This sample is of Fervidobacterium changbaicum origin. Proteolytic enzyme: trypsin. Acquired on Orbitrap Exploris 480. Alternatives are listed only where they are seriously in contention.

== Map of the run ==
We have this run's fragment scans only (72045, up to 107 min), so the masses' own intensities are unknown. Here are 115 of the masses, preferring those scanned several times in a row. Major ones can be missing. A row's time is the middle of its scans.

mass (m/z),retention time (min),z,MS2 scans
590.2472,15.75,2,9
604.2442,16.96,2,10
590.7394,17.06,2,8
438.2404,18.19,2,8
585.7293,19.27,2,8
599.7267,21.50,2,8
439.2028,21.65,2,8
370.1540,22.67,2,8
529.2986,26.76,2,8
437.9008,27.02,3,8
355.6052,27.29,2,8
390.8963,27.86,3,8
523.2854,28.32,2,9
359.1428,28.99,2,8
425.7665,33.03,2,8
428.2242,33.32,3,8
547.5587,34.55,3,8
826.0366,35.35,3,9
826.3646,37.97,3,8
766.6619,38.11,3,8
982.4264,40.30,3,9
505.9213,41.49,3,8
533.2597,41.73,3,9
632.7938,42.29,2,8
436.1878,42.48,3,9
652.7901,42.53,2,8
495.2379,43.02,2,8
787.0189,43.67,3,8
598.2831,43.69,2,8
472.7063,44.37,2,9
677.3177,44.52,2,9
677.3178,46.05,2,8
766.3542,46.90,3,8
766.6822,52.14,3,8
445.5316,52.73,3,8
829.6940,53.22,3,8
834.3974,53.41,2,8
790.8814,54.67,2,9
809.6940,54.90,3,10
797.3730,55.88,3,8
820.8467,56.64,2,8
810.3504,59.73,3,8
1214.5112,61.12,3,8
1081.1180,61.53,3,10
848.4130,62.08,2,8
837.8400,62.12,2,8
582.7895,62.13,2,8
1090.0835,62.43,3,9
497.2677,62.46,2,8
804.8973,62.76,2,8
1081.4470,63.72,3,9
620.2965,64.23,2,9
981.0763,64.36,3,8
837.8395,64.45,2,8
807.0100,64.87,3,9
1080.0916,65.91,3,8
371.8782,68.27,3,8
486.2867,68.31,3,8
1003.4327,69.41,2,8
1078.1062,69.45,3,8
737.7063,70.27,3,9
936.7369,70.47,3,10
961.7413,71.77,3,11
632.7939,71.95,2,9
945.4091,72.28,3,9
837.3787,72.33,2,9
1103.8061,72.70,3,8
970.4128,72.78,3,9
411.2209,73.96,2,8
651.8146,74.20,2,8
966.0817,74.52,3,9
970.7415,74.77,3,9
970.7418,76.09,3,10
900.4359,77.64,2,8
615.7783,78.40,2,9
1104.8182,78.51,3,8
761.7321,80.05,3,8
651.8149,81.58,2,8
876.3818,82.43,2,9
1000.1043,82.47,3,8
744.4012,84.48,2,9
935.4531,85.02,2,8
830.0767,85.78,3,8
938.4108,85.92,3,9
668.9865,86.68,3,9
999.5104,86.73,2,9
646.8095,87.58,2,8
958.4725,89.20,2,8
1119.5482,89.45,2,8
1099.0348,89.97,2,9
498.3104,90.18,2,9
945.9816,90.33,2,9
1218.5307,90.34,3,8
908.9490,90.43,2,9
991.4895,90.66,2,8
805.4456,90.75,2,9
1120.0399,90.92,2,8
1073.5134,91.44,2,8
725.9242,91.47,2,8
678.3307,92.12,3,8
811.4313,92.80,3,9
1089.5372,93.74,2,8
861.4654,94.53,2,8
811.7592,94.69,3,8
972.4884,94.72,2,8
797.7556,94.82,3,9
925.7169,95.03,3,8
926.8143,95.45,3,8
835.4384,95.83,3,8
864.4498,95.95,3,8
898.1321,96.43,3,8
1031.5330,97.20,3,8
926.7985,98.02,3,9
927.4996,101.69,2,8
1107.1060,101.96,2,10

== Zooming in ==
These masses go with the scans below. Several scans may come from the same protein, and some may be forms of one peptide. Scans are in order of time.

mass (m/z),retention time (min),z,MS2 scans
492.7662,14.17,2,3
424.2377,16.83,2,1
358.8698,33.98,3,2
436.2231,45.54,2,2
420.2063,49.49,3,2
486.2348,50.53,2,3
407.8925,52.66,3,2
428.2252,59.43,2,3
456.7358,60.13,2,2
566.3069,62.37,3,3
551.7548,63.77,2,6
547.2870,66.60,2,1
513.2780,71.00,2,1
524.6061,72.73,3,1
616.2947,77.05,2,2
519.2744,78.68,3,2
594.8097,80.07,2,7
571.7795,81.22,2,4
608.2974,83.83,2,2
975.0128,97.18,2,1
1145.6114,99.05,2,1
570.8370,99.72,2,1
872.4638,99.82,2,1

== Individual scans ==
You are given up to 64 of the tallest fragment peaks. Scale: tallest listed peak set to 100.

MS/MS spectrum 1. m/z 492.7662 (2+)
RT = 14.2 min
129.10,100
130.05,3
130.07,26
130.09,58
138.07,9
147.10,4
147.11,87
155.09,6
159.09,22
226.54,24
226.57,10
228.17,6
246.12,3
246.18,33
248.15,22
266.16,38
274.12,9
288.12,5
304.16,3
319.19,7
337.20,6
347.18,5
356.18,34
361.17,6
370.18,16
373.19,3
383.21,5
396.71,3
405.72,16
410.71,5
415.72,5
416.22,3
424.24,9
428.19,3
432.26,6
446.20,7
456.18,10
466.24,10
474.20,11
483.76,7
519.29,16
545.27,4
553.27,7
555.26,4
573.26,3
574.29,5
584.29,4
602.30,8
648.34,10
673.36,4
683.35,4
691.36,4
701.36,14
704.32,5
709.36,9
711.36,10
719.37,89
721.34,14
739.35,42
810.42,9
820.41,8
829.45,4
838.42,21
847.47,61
Marked peaks:
147.11 y1 +K
246.18 y2 +V
432.26 y3 +W
519.29 y4 +S
648.34 y5 +E
719.37 y6 +A
847.47 y7 +K
424.24 y7++
266.16 b2 +HK
337.20 b3 +A
466.24 b4 +E
553.27 b5 +S
739.35 b6 +W
370.18 b6++
838.42 b7 +V
129.10 y1-H2O
130.09 y1-NH3
228.17 y2-H2O
701.36 y6-H2O
829.45 y7-H2O
415.72 y7-NH3++
248.15 b2-H2O
319.19 b3-H2O
721.34 b6-H2O
361.17 b6-H2O++
820.41 b7-H2O
410.71 b7-H2O++
711.36 a6
483.76 parent-H2O++
246.12 SW-CO internal
274.12 SW internal
288.12 AES internal
373.19 SWV internal
474.20 AESW internal
159.09 imm. W
Interpretation: HKAESWVK, almost certain, 99%
From: Peptide ABC transporter substrate-binding protein (CBS1_06675, A0ABX5QSF3)

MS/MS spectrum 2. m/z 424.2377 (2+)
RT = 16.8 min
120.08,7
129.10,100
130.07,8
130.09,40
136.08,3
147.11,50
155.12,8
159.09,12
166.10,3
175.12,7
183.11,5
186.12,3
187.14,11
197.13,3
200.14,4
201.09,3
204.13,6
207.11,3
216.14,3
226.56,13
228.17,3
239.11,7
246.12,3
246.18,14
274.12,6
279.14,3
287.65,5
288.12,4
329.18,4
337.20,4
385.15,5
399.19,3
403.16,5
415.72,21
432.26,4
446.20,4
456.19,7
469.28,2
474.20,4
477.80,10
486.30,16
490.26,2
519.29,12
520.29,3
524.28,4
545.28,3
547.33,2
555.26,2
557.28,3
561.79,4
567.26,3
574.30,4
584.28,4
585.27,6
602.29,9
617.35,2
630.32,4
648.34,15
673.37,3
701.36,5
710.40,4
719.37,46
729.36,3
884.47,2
Against scan 1, the neutral mass is about 137.06 Da lighter. The peaks in common include scan 1's y1, y2, y3, y4, y5 and y6. Shifted by that mass: scan 1's b3 to 200.14 (b2 here), b4 to 329.18 (b3 here), b6 to 602.29 (b5 here), b7 to 701.36 (b6 here).
Marked peaks:
147.11 y1 +K
246.18 y2 +V
432.26 y3 +W
519.29 y4 +S
648.34 y5 +E
719.37 y6 +A
200.14 b2 +KA
329.18 b3 +E
602.29 b5 +SW
701.36 b6 +V
129.10 y1-H2O
130.09 y1-NH3
228.17 y2-H2O
630.32 y5-H2O
183.11 b2-NH3
399.19 b4-NH3
584.28 b5-H2O
585.27 b5-NH3
574.30 a5
673.37 a6
415.72 parent-NH3++
201.09 AE internal
246.12 SW-CO internal
274.12 SW internal
288.12 AES internal
385.15 ESW-H2O internal
403.16 ESW internal
474.20 AESW internal
159.09 imm. W
Interpretation: KAESWVK, almost certain, 99%
From: Peptide ABC transporter substrate-binding protein (CBS1_06675, A0ABX5QSF3)

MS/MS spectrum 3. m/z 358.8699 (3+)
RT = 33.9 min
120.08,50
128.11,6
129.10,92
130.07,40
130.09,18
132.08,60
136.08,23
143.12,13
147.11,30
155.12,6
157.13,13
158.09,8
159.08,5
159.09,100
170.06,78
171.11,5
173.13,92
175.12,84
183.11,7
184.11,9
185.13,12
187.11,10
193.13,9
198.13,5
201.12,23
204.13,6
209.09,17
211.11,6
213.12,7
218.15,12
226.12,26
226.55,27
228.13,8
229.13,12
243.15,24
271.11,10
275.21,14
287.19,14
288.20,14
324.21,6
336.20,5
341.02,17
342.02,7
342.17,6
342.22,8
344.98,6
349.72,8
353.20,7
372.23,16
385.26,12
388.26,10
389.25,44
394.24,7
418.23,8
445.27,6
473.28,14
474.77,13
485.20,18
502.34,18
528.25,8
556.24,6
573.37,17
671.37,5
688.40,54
Marked peaks:
147.11 y1 +K
275.21 y2 +K
389.25 y3 +N
502.34 y4 +I
573.37 y5 +A
287.19 y5++
688.40 y6 +D
394.24 y7++ +V
129.10 y1-H2O
130.09 y1-NH3
372.23 y3-NH3
671.37 y6-NH3
353.20 parent-NH3+++
159.09 imm. W
Interpretation: WTVDAINKK, almost certain, 99%
From: Peptide ABC transporter substrate-binding protein (CBS1_06675, A0ABX5QSF3)

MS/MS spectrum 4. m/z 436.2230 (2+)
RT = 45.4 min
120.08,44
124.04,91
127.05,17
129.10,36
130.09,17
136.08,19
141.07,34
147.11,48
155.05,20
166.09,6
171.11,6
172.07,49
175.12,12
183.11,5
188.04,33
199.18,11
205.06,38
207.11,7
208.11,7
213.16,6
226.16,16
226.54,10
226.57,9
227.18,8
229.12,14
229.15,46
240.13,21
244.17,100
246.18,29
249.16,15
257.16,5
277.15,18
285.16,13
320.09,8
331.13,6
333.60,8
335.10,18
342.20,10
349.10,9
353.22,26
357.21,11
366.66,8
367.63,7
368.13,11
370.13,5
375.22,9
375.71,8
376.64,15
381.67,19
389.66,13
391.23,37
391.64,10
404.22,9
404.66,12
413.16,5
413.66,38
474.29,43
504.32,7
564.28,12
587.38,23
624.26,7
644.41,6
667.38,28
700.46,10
Marked peaks:
147.11 y1 +K
244.17 y2 +P
391.23 y3 +F
504.32 y4 +I
667.38 y5 +Y
205.06 b2 +GM[+15.9949]
368.13 b3 +Y
129.10 y1-H2O
130.09 y1-NH3
226.16 y2-H2O
141.07 b2-CH4SO
564.28 b5-CH4SO
404.22 parent-CH4SO++
120.08 imm. F
136.08 imm. Y
Interpretation: GM[+15.9949]YIFPK, almost certain, 99%
From: Peptide ABC transporter substrate-binding protein (CBS1_06675, A0ABX5QSF3)

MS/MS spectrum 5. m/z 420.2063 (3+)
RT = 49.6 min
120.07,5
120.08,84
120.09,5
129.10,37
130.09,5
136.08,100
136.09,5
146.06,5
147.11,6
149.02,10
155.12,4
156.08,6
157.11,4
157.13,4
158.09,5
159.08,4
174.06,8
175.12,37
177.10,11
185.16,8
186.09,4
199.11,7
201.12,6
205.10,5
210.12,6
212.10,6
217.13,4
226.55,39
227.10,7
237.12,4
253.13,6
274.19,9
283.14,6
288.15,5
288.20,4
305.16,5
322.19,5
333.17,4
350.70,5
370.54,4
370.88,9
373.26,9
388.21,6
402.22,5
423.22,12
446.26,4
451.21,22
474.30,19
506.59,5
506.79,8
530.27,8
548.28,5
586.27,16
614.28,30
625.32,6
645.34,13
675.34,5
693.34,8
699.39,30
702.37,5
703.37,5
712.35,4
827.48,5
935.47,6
Marked peaks:
175.12 y1 +R
322.19 y2 +F
210.12 y3++ +P
548.28 y4 +E
645.34 y5 +P
288.15 b2 +RM
451.21 b3 +Y
614.28 b4 +Y
157.11 y1-H2O
158.09 y1-NH3
305.16 y2-NH3
402.22 y3-NH3
530.27 y4-H2O
423.22 a3
199.11 PE-CO internal
227.10 PE internal
120.08 imm. F
136.08 imm. Y
Interpretation: RMYYPEPFR, almost certain, 99%
From: Peptide ABC transporter substrate-binding protein (CBS1_06675, A0ABX5QSF3)

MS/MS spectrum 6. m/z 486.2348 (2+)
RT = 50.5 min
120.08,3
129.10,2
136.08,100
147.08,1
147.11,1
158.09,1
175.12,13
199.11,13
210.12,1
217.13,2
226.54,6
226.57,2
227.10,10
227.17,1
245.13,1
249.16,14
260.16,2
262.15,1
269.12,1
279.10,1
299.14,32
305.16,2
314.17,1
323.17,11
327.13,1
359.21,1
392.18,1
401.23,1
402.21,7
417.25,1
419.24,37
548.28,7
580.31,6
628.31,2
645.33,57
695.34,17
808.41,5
Relative to scan 5, the neutral mass is about 287.14 Da lighter. The peaks in common include that scan's y1, y4 and y5. Shifted by that mass: that scan's b4 to 327.13 (b2 here).
Marked peaks:
175.12 y1 +R
419.24 y3 +PF
548.28 y4 +E
645.33 y5 +P
323.17 y5++
327.13 b2 +YY
158.09 y1-NH3
305.16 y2-NH3
401.23 y3-H2O
402.21 y3-NH3
628.31 y5-NH3
314.17 y5-H2O++
299.14 a2
199.11 PE-CO internal
217.13 PF-CO internal
227.10 PE internal
245.13 PF internal
120.08 imm. F
136.08 imm. Y
Interpretation: YYPEPFR, almost certain, 99%
From: Peptide ABC transporter substrate-binding protein (CBS1_06675, A0ABX5QSF3)

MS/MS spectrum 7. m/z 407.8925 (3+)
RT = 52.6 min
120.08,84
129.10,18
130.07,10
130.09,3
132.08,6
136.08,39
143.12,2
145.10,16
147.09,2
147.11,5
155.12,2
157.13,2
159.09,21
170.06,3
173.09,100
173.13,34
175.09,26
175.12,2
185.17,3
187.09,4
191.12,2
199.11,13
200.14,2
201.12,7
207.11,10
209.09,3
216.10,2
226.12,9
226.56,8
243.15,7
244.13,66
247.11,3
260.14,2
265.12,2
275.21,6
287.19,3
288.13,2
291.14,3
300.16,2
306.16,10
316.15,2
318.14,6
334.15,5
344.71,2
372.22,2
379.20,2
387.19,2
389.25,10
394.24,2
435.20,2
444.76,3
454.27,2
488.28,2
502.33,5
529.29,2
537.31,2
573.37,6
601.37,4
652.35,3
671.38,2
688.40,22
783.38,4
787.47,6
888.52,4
Compared with scan 3, the neutral mass is about 147.07 Da heavier. Recurring here: that scan's y1, y2, y3, y4, y5, y5++, y6 and y7++.
Marked peaks:
147.11 y1 +K
275.21 y2 +K
389.25 y3 +N
502.33 y4 +I
573.37 y5 +A
287.19 y5++
688.40 y6 +D
344.71 y6++
787.47 y7 +V
394.24 y7++
888.52 y8 +T
444.76 y8++
334.15 b2 +FW
435.20 b3 +T
129.10 y1-H2O
130.09 y1-NH3
372.22 y3-NH3
671.38 y6-NH3
529.29 y9-NH3++
306.16 a2
300.16 DAI internal
316.15 TVD internal
387.19 TVDA internal
120.08 imm. F
159.09 imm. W
Interpretation: FWTVDAINKK, almost certain, 99%
From: Peptide ABC transporter substrate-binding protein (CBS1_06675, A0ABX5QSF3)

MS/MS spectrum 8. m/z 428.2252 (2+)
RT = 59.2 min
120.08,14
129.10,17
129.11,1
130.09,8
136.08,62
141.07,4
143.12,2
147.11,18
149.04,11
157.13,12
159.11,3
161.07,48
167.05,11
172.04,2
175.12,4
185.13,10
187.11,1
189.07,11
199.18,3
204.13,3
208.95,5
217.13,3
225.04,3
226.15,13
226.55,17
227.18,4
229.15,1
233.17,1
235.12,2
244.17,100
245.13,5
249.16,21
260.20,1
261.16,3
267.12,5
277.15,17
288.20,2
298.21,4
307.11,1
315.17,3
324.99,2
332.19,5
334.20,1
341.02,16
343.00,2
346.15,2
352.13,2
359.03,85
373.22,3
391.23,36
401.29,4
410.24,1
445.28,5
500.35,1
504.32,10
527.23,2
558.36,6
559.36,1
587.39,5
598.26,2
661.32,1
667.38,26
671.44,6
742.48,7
Compared with scan 4, this peptide measures about 16.00 Da lighter. Shared peaks include that scan's y1, y2, y3, y4 and y5. Shifted by that mass: scan 4's b2 to 189.07, b3 to 352.13.
Marked peaks:
147.11 y1 +K
244.17 y2 +P
391.23 y3 +F
504.32 y4 +I
667.38 y5 +Y
334.20 y5++
189.07 b2 +GM
352.13 b3 +Y
129.10 y1-H2O
130.09 y1-NH3
226.15 y2-H2O
373.22 y3-H2O
161.07 a2
217.13 FP-CO internal
233.17 IF-CO internal
245.13 FP internal
249.16 YI-CO internal
261.16 IF internal
277.15 YI internal
120.08 imm. F
136.08 imm. Y
Interpretation: GMYIFPK, almost certain, 98%
From: Peptide ABC transporter substrate-binding protein (CBS1_06675, A0ABX5QSF3)

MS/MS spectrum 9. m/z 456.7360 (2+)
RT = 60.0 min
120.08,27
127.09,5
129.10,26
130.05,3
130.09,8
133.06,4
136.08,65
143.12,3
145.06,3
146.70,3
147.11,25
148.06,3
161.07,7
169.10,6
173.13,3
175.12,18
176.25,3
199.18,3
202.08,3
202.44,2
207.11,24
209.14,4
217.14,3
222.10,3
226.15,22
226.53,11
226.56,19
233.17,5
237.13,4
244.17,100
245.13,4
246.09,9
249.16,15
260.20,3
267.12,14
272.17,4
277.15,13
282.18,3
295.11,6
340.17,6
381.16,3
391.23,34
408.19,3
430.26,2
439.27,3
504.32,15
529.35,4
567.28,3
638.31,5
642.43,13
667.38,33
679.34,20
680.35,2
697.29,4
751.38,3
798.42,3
Compared with scan 8, this peptide measures about 57.02 Da heavier. Recurring here: scan 8's y1, y2, y3, y4 and y5. Shifted by that mass: scan 8's b2 to 246.09 (b3 here).
Marked peaks:
147.11 y1 +K
244.17 y2 +P
391.23 y3 +F
504.32 y4 +I
667.38 y5 +Y
798.42 y6 +M
246.09 b3 +GGM
129.10 y1-H2O
130.09 y1-NH3
226.15 y2-H2O
217.14 FP-CO internal
245.13 FP internal
249.16 YI-CO internal
267.12 MY-CO internal
277.15 YI internal
295.11 MY internal
120.08 imm. F
136.08 imm. Y
Interpretation: GGMYIFPK, almost certain, 99%
From: Peptide ABC transporter substrate-binding protein (CBS1_06675, A0ABX5QSF3)

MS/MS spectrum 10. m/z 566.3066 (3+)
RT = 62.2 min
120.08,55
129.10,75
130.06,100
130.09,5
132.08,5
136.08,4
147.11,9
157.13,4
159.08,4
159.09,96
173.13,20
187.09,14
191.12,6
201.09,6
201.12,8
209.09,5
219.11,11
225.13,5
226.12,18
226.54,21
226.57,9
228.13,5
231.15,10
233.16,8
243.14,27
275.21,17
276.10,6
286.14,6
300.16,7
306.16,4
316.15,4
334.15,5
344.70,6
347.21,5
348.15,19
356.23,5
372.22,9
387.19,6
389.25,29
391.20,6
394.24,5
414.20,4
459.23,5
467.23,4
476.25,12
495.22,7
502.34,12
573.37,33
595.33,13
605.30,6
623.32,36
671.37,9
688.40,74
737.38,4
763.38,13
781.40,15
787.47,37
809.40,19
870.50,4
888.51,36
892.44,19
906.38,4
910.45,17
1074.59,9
Relative to scan 7, the neutral mass is about 475.24 Da heavier. Shared peaks include scan 7's y3, y4, y5, y6, y6++, y7, y7++ and y8. Shifted by that mass: scan 7's b2 to 809.40 (b6 here), b3 to 910.45 (b7 here).
Marked peaks:
147.11 y1 +K
275.21 y2 +K
389.25 y3 +N
502.34 y4 +I
573.37 y5 +A
688.40 y6 +D
344.70 y6++
787.47 y7 +V
394.24 y7++
888.51 y8 +T
1074.59 y9 +W
347.21 b3 +KFA
476.25 b4 +E
623.32 b5 +F
809.40 b6 +W
910.45 b7 +T
129.10 y1-H2O
130.09 y1-NH3
372.22 y3-NH3
671.37 y6-NH3
870.50 y8-H2O
459.23 b4-NH3
605.30 b5-H2O
892.44 b7-H2O
595.33 a5
173.13 TV-CO internal
191.12 FA-CO internal
201.09 AE internal
201.12 TV internal
219.11 FA internal
228.13 IN internal
243.14 NK internal
286.14 VDA internal
300.16 DAI internal
306.16 FW-CO internal
316.15 TVD internal
334.15 FW internal
348.15 FAE internal
356.23 INK internal
387.19 TVDA internal
414.20 DAIN internal
495.22 FAEF internal
120.08 imm. F
159.09 imm. W
Interpretation: KFAEFWTVDAINKK, almost certain, 99%
From: Peptide ABC transporter substrate-binding protein (CBS1_06675, A0ABX5QSF3)

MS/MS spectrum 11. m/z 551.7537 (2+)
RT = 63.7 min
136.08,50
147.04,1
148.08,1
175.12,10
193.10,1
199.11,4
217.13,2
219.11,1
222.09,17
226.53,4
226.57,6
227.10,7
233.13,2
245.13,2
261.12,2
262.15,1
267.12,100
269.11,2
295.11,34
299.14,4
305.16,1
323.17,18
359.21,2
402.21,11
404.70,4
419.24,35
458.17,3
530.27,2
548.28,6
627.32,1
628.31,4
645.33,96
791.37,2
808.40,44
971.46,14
Against scan 6, the neutral mass is about 131.04 Da heavier. Shared peaks include scan 6's y1, y3, y4, y5 and y5++. Moved by the same mass: that scan's b2 to 458.17 (b3 here).
Marked peaks:
175.12 y1 +R
419.24 y3 +PF
548.28 y4 +E
645.33 y5 +P
323.17 y5++
808.40 y6 +Y
404.70 y6++
971.46 y7 +Y
295.11 b2 +MY
458.17 b3 +Y
305.16 y2-NH3
402.21 y3-NH3
530.27 y4-H2O
627.32 y5-H2O
628.31 y5-NH3
791.37 y6-NH3
267.12 a2
199.11 PE-CO internal
217.13 PF-CO internal
227.10 PE internal
233.13 YP-CO internal
245.13 PF internal
261.12 YP internal
136.08 imm. Y
Interpretation: MYYPEPFR, almost certain, 99%
From: Peptide ABC transporter substrate-binding protein (CBS1_06675, A0ABX5QSF3)

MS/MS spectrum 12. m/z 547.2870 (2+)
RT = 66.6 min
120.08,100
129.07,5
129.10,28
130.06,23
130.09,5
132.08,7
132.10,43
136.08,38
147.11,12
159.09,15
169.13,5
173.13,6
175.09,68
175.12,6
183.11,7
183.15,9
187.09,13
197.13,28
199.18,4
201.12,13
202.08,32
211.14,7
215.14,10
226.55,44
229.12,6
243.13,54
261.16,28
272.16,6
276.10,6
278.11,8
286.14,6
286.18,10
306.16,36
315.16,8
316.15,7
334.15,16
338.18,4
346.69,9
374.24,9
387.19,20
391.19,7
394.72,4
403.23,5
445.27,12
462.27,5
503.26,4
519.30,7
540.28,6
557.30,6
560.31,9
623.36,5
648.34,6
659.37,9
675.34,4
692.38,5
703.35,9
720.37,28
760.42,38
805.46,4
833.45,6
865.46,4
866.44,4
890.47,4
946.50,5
Relative to scan 7, the neutral mass is about 128.10 Da lighter. The peaks in common include scan 7's b2 and y1. Shifted by that mass: scan 7's y3 to 261.16 (y2 here), y4 to 374.24 (y3 here), y5 to 445.27 (y4 here), y6 to 560.31 (y5 here), y7 to 659.37 (y6 here).
Marked peaks:
147.11 y1 +K
261.16 y2 +N
374.24 y3 +I
445.27 y4 +A
560.31 y5 +D
659.37 y6 +V
760.42 y7 +T
946.50 y8 +W
334.15 b2 +FW
129.10 y1-H2O
130.09 y1-NH3
306.16 a2
286.14 VDA internal
387.19 TVDA internal
120.08 imm. F
159.09 imm. W
Interpretation: FWTVDAINK, almost certain, 99%
From: Peptide ABC transporter substrate-binding protein (CBS1_06675, A0ABX5QSF3)

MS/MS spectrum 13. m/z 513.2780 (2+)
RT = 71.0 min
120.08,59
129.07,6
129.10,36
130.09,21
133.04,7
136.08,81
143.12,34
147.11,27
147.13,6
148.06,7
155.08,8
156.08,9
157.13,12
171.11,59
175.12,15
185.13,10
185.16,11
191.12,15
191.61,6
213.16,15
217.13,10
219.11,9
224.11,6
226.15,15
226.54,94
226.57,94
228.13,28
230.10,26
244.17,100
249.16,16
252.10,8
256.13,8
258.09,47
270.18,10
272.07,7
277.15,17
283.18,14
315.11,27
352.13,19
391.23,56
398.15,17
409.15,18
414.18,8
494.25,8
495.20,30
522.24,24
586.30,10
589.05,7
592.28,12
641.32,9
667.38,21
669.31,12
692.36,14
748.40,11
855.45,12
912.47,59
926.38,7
Compared with scan 9, the neutral mass is about 113.08 Da heavier. Recurring here: that scan's y1, y2, y3 and y5.
Marked peaks:
147.11 y1 +K
244.17 y2 +P
391.23 y3 +F
667.38 y5 +YI
855.45 y7 +GM
912.47 y8 +G
171.11 b2 +LG
228.13 b3 +G
522.24 b5 +MY
129.10 y1-H2O
130.09 y1-NH3
226.15 y2-H2O
143.12 a2
494.25 a5
249.16 YI-CO internal
277.15 YI internal
352.13 GMY internal
409.15 GGMY internal
120.08 imm. F
136.08 imm. Y
Interpretation: LGGMYIFPK, almost certain, 99%
From: Peptide ABC transporter substrate-binding protein (CBS1_06675, A0ABX5QSF3)

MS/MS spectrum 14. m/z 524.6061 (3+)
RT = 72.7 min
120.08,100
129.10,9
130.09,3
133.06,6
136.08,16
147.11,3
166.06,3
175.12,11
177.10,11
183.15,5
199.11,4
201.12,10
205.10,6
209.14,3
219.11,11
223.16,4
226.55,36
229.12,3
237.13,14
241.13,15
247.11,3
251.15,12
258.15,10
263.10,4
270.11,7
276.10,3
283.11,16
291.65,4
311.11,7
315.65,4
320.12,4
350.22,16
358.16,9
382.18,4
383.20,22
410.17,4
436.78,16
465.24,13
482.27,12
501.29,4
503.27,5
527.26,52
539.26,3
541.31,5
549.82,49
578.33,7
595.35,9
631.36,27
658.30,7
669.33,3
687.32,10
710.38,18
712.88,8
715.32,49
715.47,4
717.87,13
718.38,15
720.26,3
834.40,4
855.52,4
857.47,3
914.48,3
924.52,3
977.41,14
Marked peaks:
175.12 y1 +R
436.78 y7++
501.29 y8++ +E
549.82 y9++ +P
631.36 y10++ +Y
712.88 y11++ +Y
311.11 b2 +M[+15.9949]Y
855.52 y7-NH3
541.31 y9-NH3++
247.11 b2-CH4SO
410.17 b3-CH4SO
283.11 a2
503.27 parent-CH4SO+++
120.08 imm. F
136.08 imm. Y
Interpretation: M[+15.9949]YYPEPFRLALR, almost certain, 99%
From: Peptide ABC transporter substrate-binding protein (CBS1_06675, A0ABX5QSF3)

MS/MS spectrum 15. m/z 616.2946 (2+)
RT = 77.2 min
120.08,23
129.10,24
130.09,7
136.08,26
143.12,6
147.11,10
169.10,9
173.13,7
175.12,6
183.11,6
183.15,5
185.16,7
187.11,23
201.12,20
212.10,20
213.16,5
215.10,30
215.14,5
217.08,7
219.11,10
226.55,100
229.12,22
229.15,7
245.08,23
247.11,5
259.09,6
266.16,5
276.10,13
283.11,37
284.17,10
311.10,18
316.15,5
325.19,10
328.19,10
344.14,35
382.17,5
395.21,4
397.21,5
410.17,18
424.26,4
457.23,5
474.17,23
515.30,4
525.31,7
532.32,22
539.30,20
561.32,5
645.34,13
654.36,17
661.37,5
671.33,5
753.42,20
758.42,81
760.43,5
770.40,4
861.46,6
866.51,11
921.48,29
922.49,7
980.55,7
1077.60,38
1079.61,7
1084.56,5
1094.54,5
Marked peaks:
532.32 y4
661.37 y5 +E
758.42 y6 +P
921.48 y7 +Y
1084.56 y8 +Y
311.10 b2 +M[+15.9949]Y
474.17 b3 +Y
515.30 y4-NH3
247.11 b2-CH4SO
410.17 b3-CH4SO
283.11 a2
120.08 imm. F
136.08 imm. Y
Interpretation: M[+15.9949]YYPEPFRL, almost certain, 99%
From: Peptide ABC transporter substrate-binding protein (CBS1_06675, A0ABX5QSF3)

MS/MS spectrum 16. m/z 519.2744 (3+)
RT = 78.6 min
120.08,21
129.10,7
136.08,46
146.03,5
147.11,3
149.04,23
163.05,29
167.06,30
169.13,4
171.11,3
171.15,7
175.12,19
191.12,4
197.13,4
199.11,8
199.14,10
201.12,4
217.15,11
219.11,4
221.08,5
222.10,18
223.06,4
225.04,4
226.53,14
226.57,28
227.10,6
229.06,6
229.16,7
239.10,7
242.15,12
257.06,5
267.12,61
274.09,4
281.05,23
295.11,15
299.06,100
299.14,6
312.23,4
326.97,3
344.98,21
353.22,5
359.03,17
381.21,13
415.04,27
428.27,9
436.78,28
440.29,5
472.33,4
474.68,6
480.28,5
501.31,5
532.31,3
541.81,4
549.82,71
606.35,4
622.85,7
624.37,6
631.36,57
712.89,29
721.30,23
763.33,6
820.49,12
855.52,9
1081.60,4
Against scan 14, this peptide measures about 16.00 Da lighter. The peaks in common include that scan's y1, y7++, y9++, y10++ and y11++. Moved by the same mass: scan 14's b2 to 295.11.
Marked peaks:
175.12 y1 +R
472.33 y4 +LAL
436.78 y7++ +PFR
549.82 y9++ +PE
631.36 y10++ +Y
712.89 y11++ +Y
295.11 b2 +MY
855.52 y7-NH3
428.27 y7-NH3++
622.85 y10-NH3++
267.12 a2
199.11 PE-CO internal
227.10 PE internal
120.08 imm. F
136.08 imm. Y
Interpretation: MYYPEPFRLALR, almost certain, 99%
From: Peptide ABC transporter substrate-binding protein (CBS1_06675, A0ABX5QSF3)

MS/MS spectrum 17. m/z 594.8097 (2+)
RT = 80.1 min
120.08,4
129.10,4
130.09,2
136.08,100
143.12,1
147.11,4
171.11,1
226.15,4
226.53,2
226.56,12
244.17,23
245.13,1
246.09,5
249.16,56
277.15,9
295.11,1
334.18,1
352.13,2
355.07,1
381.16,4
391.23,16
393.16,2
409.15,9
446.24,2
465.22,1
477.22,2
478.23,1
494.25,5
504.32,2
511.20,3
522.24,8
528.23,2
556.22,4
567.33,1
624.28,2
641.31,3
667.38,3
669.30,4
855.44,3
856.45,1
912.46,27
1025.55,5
Against scan 13, this peptide measures about 163.06 Da heavier. Shared peaks include scan 13's y1, y2, y3, y5, y7 and y8. Moved by the same mass: scan 13's b2 to 334.18 (b3 here).
Marked peaks:
147.11 y1 +K
244.17 y2 +P
391.23 y3 +F
504.32 y4 +I
667.38 y5 +Y
855.44 y7 +GM
912.46 y8 +G
1025.55 y9 +L
277.15 b2 +YL
334.18 b3 +G
522.24 b5 +GM
129.10 y1-H2O
130.09 y1-NH3
226.15 y2-H2O
249.16 a2
494.25 a5
143.12 LG-CO internal
171.11 LG internal
245.13 FP internal
246.09 GGM internal
295.11 MY internal
352.13 GMY internal
409.15 GGMY internal
465.22 GMYI internal
120.08 imm. F
136.08 imm. Y
Interpretation: YLGGMYIFPK, almost certain, 99%
From: Peptide ABC transporter substrate-binding protein (CBS1_06675, A0ABX5QSF3)

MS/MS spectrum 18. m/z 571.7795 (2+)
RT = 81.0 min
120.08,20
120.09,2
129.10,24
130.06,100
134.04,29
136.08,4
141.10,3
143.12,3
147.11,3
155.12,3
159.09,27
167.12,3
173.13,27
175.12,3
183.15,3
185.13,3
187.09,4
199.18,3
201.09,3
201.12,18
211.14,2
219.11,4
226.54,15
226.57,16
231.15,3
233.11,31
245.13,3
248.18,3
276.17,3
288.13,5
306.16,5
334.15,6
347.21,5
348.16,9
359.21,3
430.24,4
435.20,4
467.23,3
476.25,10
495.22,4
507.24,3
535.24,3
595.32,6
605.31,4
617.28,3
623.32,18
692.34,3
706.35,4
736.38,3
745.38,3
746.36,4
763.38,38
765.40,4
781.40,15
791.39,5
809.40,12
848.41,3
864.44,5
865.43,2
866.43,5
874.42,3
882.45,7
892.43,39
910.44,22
Relative to scan 10, this peptide measures about 554.35 Da lighter. Recurring here: scan 10's b3, b4, b5, b6 and b7. Shifted by that mass: that scan's y6 to 134.04 (y1 here), y7 to 233.11 (y2 here).
Marked peaks:
134.04 y1 +D
233.11 y2 +V
276.17 b2 +KF
347.21 b3 +A
476.25 b4 +E
623.32 b5 +F
809.40 b6 +W
910.44 b7 +T
605.31 b5-H2O
791.39 b6-H2O
892.43 b7-H2O
595.32 a5
781.40 a6
882.45 a7
348.16 FAE internal
495.22 FAEF internal
120.08 imm. F
159.09 imm. W
Interpretation: KFAEFWTVD, almost certain, 99%
From: Peptide ABC transporter substrate-binding protein (CBS1_06675, A0ABX5QSF3)

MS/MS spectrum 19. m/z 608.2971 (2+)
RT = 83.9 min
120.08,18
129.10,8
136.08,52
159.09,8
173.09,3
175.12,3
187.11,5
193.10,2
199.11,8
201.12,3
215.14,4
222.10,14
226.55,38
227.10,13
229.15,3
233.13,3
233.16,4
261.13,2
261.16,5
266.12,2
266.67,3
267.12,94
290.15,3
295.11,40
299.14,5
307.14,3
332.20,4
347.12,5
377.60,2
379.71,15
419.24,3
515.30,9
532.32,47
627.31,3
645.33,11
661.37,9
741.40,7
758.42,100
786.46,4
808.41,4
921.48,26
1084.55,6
Relative to scan 15, the neutral mass is about 15.99 Da lighter. Shared peaks include scan 15's y4, y5, y6, y7 and y8. Moved by the same mass: scan 15's b2 to 295.11.
Marked peaks:
532.32 y4
266.67 y4++
661.37 y5 +E
758.42 y6 +P
379.71 y6++
921.48 y7 +Y
1084.55 y8 +Y
295.11 b2 +MY
515.30 y4-NH3
741.40 y6-NH3
267.12 a2
199.11 PE-CO internal
227.10 PE internal
120.08 imm. F
136.08 imm. Y
Interpretation: MYYPEPFRL, almost certain, 99%
From: Peptide ABC transporter substrate-binding protein (CBS1_06675, A0ABX5QSF3)

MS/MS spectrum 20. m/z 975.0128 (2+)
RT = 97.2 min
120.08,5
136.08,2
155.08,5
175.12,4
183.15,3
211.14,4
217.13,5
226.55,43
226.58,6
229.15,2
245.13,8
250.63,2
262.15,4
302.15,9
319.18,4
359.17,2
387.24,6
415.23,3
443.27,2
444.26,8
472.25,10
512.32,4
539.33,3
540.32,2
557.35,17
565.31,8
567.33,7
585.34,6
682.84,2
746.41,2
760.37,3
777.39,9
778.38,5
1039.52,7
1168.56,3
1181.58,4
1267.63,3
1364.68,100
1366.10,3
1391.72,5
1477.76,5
Marked peaks:
175.12 y1 +R
565.31 y4 +QYV
777.39 y6 +PD
1039.52 y8 +YV
1168.56 y9 +E
1267.63 y10 +V
1364.68 y11 +P
682.84 y11++
1477.76 y12 +I
472.25 b5
585.34 b6 +I
760.37 y6-NH3
567.33 b6-H2O
444.26 a5
557.35 a6
155.08 GP internal
183.15 IP-CO internal
211.14 IP internal
217.13 PF-CO internal
245.13 PF internal
302.15 GPF internal
415.23 LGPF internal
120.08 imm. F
136.08 imm. Y
Interpretation: GLGPFIPVEYVPDQYVR, almost certain, 99%
From: Peptide ABC transporter substrate-binding protein (CBS1_06675, A0ABX5QSF3)

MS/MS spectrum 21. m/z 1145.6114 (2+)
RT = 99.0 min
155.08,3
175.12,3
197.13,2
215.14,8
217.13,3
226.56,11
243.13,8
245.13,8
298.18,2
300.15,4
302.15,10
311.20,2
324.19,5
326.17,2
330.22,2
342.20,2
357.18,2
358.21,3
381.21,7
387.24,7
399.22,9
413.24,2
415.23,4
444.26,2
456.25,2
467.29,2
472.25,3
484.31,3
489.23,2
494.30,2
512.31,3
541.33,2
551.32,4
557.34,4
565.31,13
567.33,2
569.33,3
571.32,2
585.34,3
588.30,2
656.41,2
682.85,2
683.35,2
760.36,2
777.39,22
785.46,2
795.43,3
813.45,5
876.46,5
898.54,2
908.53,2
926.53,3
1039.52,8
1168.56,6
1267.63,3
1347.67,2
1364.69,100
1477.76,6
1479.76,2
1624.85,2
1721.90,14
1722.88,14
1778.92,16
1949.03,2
Marked peaks:
175.12 y1 +R
565.31 y4 +QYV
777.39 y6 +PD
876.46 y7 +V
1039.52 y8 +Y
1168.56 y9 +E
1267.63 y10 +V
1364.69 y11 +P
682.85 y11++
1477.76 y12 +I
1624.85 y13 +F
1721.90 y14 +P
1778.92 y15 +G
1949.03 y17 +GL
243.13 b2 +EI
342.20 b3 +V
399.22 b4 +G
512.31 b5 +L
569.33 b6 +G
813.45 b8 +PF
926.53 b9 +I
760.36 y6-NH3
324.19 b3-H2O
381.21 b4-H2O
494.30 b5-H2O
551.32 b6-H2O
795.43 b8-H2O
908.53 b9-H2O
215.14 a2
484.31 a5
541.33 a6
898.54 a9
155.08 GP internal
197.13 PV internal
217.13 PF-CO internal
245.13 PF internal
302.15 GPF internal
326.17 PVE internal
358.21 PFI internal
415.23 LGPF internal
489.23 PVEY internal
588.30 PVEYV internal
683.35 y11++ isotope
Interpretation: EIVGLGPFIPVEYVPDQYVR, about even, 50% / ELVGLGPFIPVEYVPDQYVR, about even, 50%
The I/L forms fit the peaks equally well.
From: Peptide ABC transporter substrate-binding protein (CBS1_06675, A0ABX5QSF3)

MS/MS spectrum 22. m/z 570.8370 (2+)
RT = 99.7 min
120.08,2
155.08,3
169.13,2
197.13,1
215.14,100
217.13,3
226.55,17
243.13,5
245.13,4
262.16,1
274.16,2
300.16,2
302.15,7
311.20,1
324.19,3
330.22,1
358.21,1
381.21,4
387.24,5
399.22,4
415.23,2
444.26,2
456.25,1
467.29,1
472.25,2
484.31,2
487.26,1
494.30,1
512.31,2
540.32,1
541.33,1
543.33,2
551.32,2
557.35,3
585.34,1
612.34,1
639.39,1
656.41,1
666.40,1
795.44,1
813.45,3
Marked peaks:
215.14 y2 +PV
243.13 b2 +EI
399.22 b4 +VG
512.31 b5 +L
813.45 b8 +GPF
197.13 y2-H2O
324.19 b3-H2O
381.21 b4-H2O
494.30 b5-H2O
551.32 b6-H2O
795.44 b8-H2O
484.31 a5
155.08 GP internal
217.13 PF-CO internal
245.13 PF internal
302.15 GPF internal
358.21 PFI internal
415.23 LGPF internal
120.08 imm. F
Interpretation: EIVGLGPFIPV, about even, 50% / ELVGLGPFIPV, about even, 50%
The I/L forms fit the peaks equally well.
From: Peptide ABC transporter substrate-binding protein (CBS1_06675, A0ABX5QSF3)

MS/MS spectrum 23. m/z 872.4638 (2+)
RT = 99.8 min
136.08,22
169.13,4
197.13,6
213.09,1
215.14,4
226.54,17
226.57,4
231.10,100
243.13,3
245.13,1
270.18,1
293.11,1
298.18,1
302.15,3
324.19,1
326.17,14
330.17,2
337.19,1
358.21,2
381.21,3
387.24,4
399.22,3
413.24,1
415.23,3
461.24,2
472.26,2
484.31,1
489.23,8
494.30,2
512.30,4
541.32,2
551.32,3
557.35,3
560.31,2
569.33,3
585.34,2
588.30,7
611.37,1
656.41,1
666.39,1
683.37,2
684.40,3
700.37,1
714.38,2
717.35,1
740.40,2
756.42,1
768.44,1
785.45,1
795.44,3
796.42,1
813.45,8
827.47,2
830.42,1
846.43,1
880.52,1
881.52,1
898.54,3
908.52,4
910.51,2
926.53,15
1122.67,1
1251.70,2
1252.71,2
Marked peaks:
231.10 y2 +PD
330.17 y3 +V
243.13 b2 +EI
399.22 b4 +VG
512.30 b5 +L
569.33 b6 +G
813.45 b8 +PF
926.53 b9 +I
1251.70 b12 +PVE
213.09 y2-H2O
324.19 b3-H2O
381.21 b4-H2O
494.30 b5-H2O
551.32 b6-H2O
795.44 b8-H2O
908.52 b9-H2O
215.14 a2
484.31 a5
785.45 a8
898.54 a9
169.13 PV-CO internal
197.13 PV internal
245.13 PF internal
270.18 IVG internal
293.11 EY internal
302.15 GPF internal
326.17 PVE internal
358.21 PFI internal
415.23 LGPF internal
489.23 PVEY internal
588.30 PVEYV internal
683.37 PFIPVE internal
136.08 imm. Y
1252.71 b12 isotope
Interpretation: EIVGLGPFIPVEYVPD, about even, 50% / ELVGLGPFIPVEYVPD, about even, 50%
The I/L forms fit the peaks equally well.
From: Peptide ABC transporter substrate-binding protein (CBS1_06675, A0ABX5QSF3)

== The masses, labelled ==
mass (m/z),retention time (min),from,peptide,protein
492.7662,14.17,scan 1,HKAESWVK,Peptide ABC transporter substrate-binding protein (A0ABX5QSF3)
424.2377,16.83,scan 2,KAESWVK,Peptide ABC transporter substrate-binding protein (A0ABX5QSF3)
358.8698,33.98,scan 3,WTVDAINKK,Peptide ABC transporter substrate-binding protein (A0ABX5QSF3)
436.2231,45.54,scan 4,GM[+15.9949]YIFPK,Peptide ABC transporter substrate-binding protein (A0ABX5QSF3)
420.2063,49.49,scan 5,RMYYPEPFR,Peptide ABC transporter substrate-binding protein (A0ABX5QSF3)
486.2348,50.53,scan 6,YYPEPFR,Peptide ABC transporter substrate-binding protein (A0ABX5QSF3)
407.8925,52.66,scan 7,FWTVDAINKK,Peptide ABC transporter substrate-binding protein (A0ABX5QSF3)
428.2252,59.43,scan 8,GMYIFPK,Peptide ABC transporter substrate-binding protein (A0ABX5QSF3)
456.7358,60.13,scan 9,GGMYIFPK,Peptide ABC transporter substrate-binding protein (A0ABX5QSF3)
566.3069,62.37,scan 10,KFAEFWTVDAINKK,Peptide ABC transporter substrate-binding protein (A0ABX5QSF3)
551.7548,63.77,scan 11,MYYPEPFR,Peptide ABC transporter substrate-binding protein (A0ABX5QSF3)
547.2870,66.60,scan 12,FWTVDAINK,Peptide ABC transporter substrate-binding protein (A0ABX5QSF3)
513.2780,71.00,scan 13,LGGMYIFPK,Peptide ABC transporter substrate-binding protein (A0ABX5QSF3)
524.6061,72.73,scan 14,M[+15.9949]YYPEPFRLALR,Peptide ABC transporter substrate-binding protein (A0ABX5QSF3)
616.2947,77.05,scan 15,M[+15.9949]YYPEPFRL,Peptide ABC transporter substrate-binding protein (A0ABX5QSF3)
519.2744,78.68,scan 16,MYYPEPFRLALR,Peptide ABC transporter substrate-binding protein (A0ABX5QSF3)
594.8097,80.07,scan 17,YLGGMYIFPK,Peptide ABC transporter substrate-binding protein (A0ABX5QSF3)
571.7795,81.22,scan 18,KFAEFWTVD,Peptide ABC transporter substrate-binding protein (A0ABX5QSF3)
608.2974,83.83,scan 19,MYYPEPFRL,Peptide ABC transporter substrate-binding protein (A0ABX5QSF3)
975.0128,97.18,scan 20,GLGPFIPVEYVPDQYVR,Peptide ABC transporter substrate-binding protein (A0ABX5QSF3)
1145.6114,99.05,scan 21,EIVGLGPFIPVEYVPDQYVR (I or L uncertain),Peptide ABC transporter substrate-binding protein (A0ABX5QSF3)
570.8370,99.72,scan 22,EIVGLGPFIPV (I or L uncertain),Peptide ABC transporter substrate-binding protein (A0ABX5QSF3)
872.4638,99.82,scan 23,EIVGLGPFIPVEYVPD (I or L uncertain),Peptide ABC transporter substrate-binding protein (A0ABX5QSF3)

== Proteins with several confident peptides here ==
- Scans 1, 2, 3, 4, 5, 6, 7, 8, 9, 10, 11, 12, 13, 14, 15, 16, 17, 18, 19, 20, 21, 22 and 23: 20 peptides of Peptide ABC transporter substrate-binding protein (CBS1_06675, A0ABX5QSF3). These scans cover residues 161-191 and 194-227 of its 582 residues.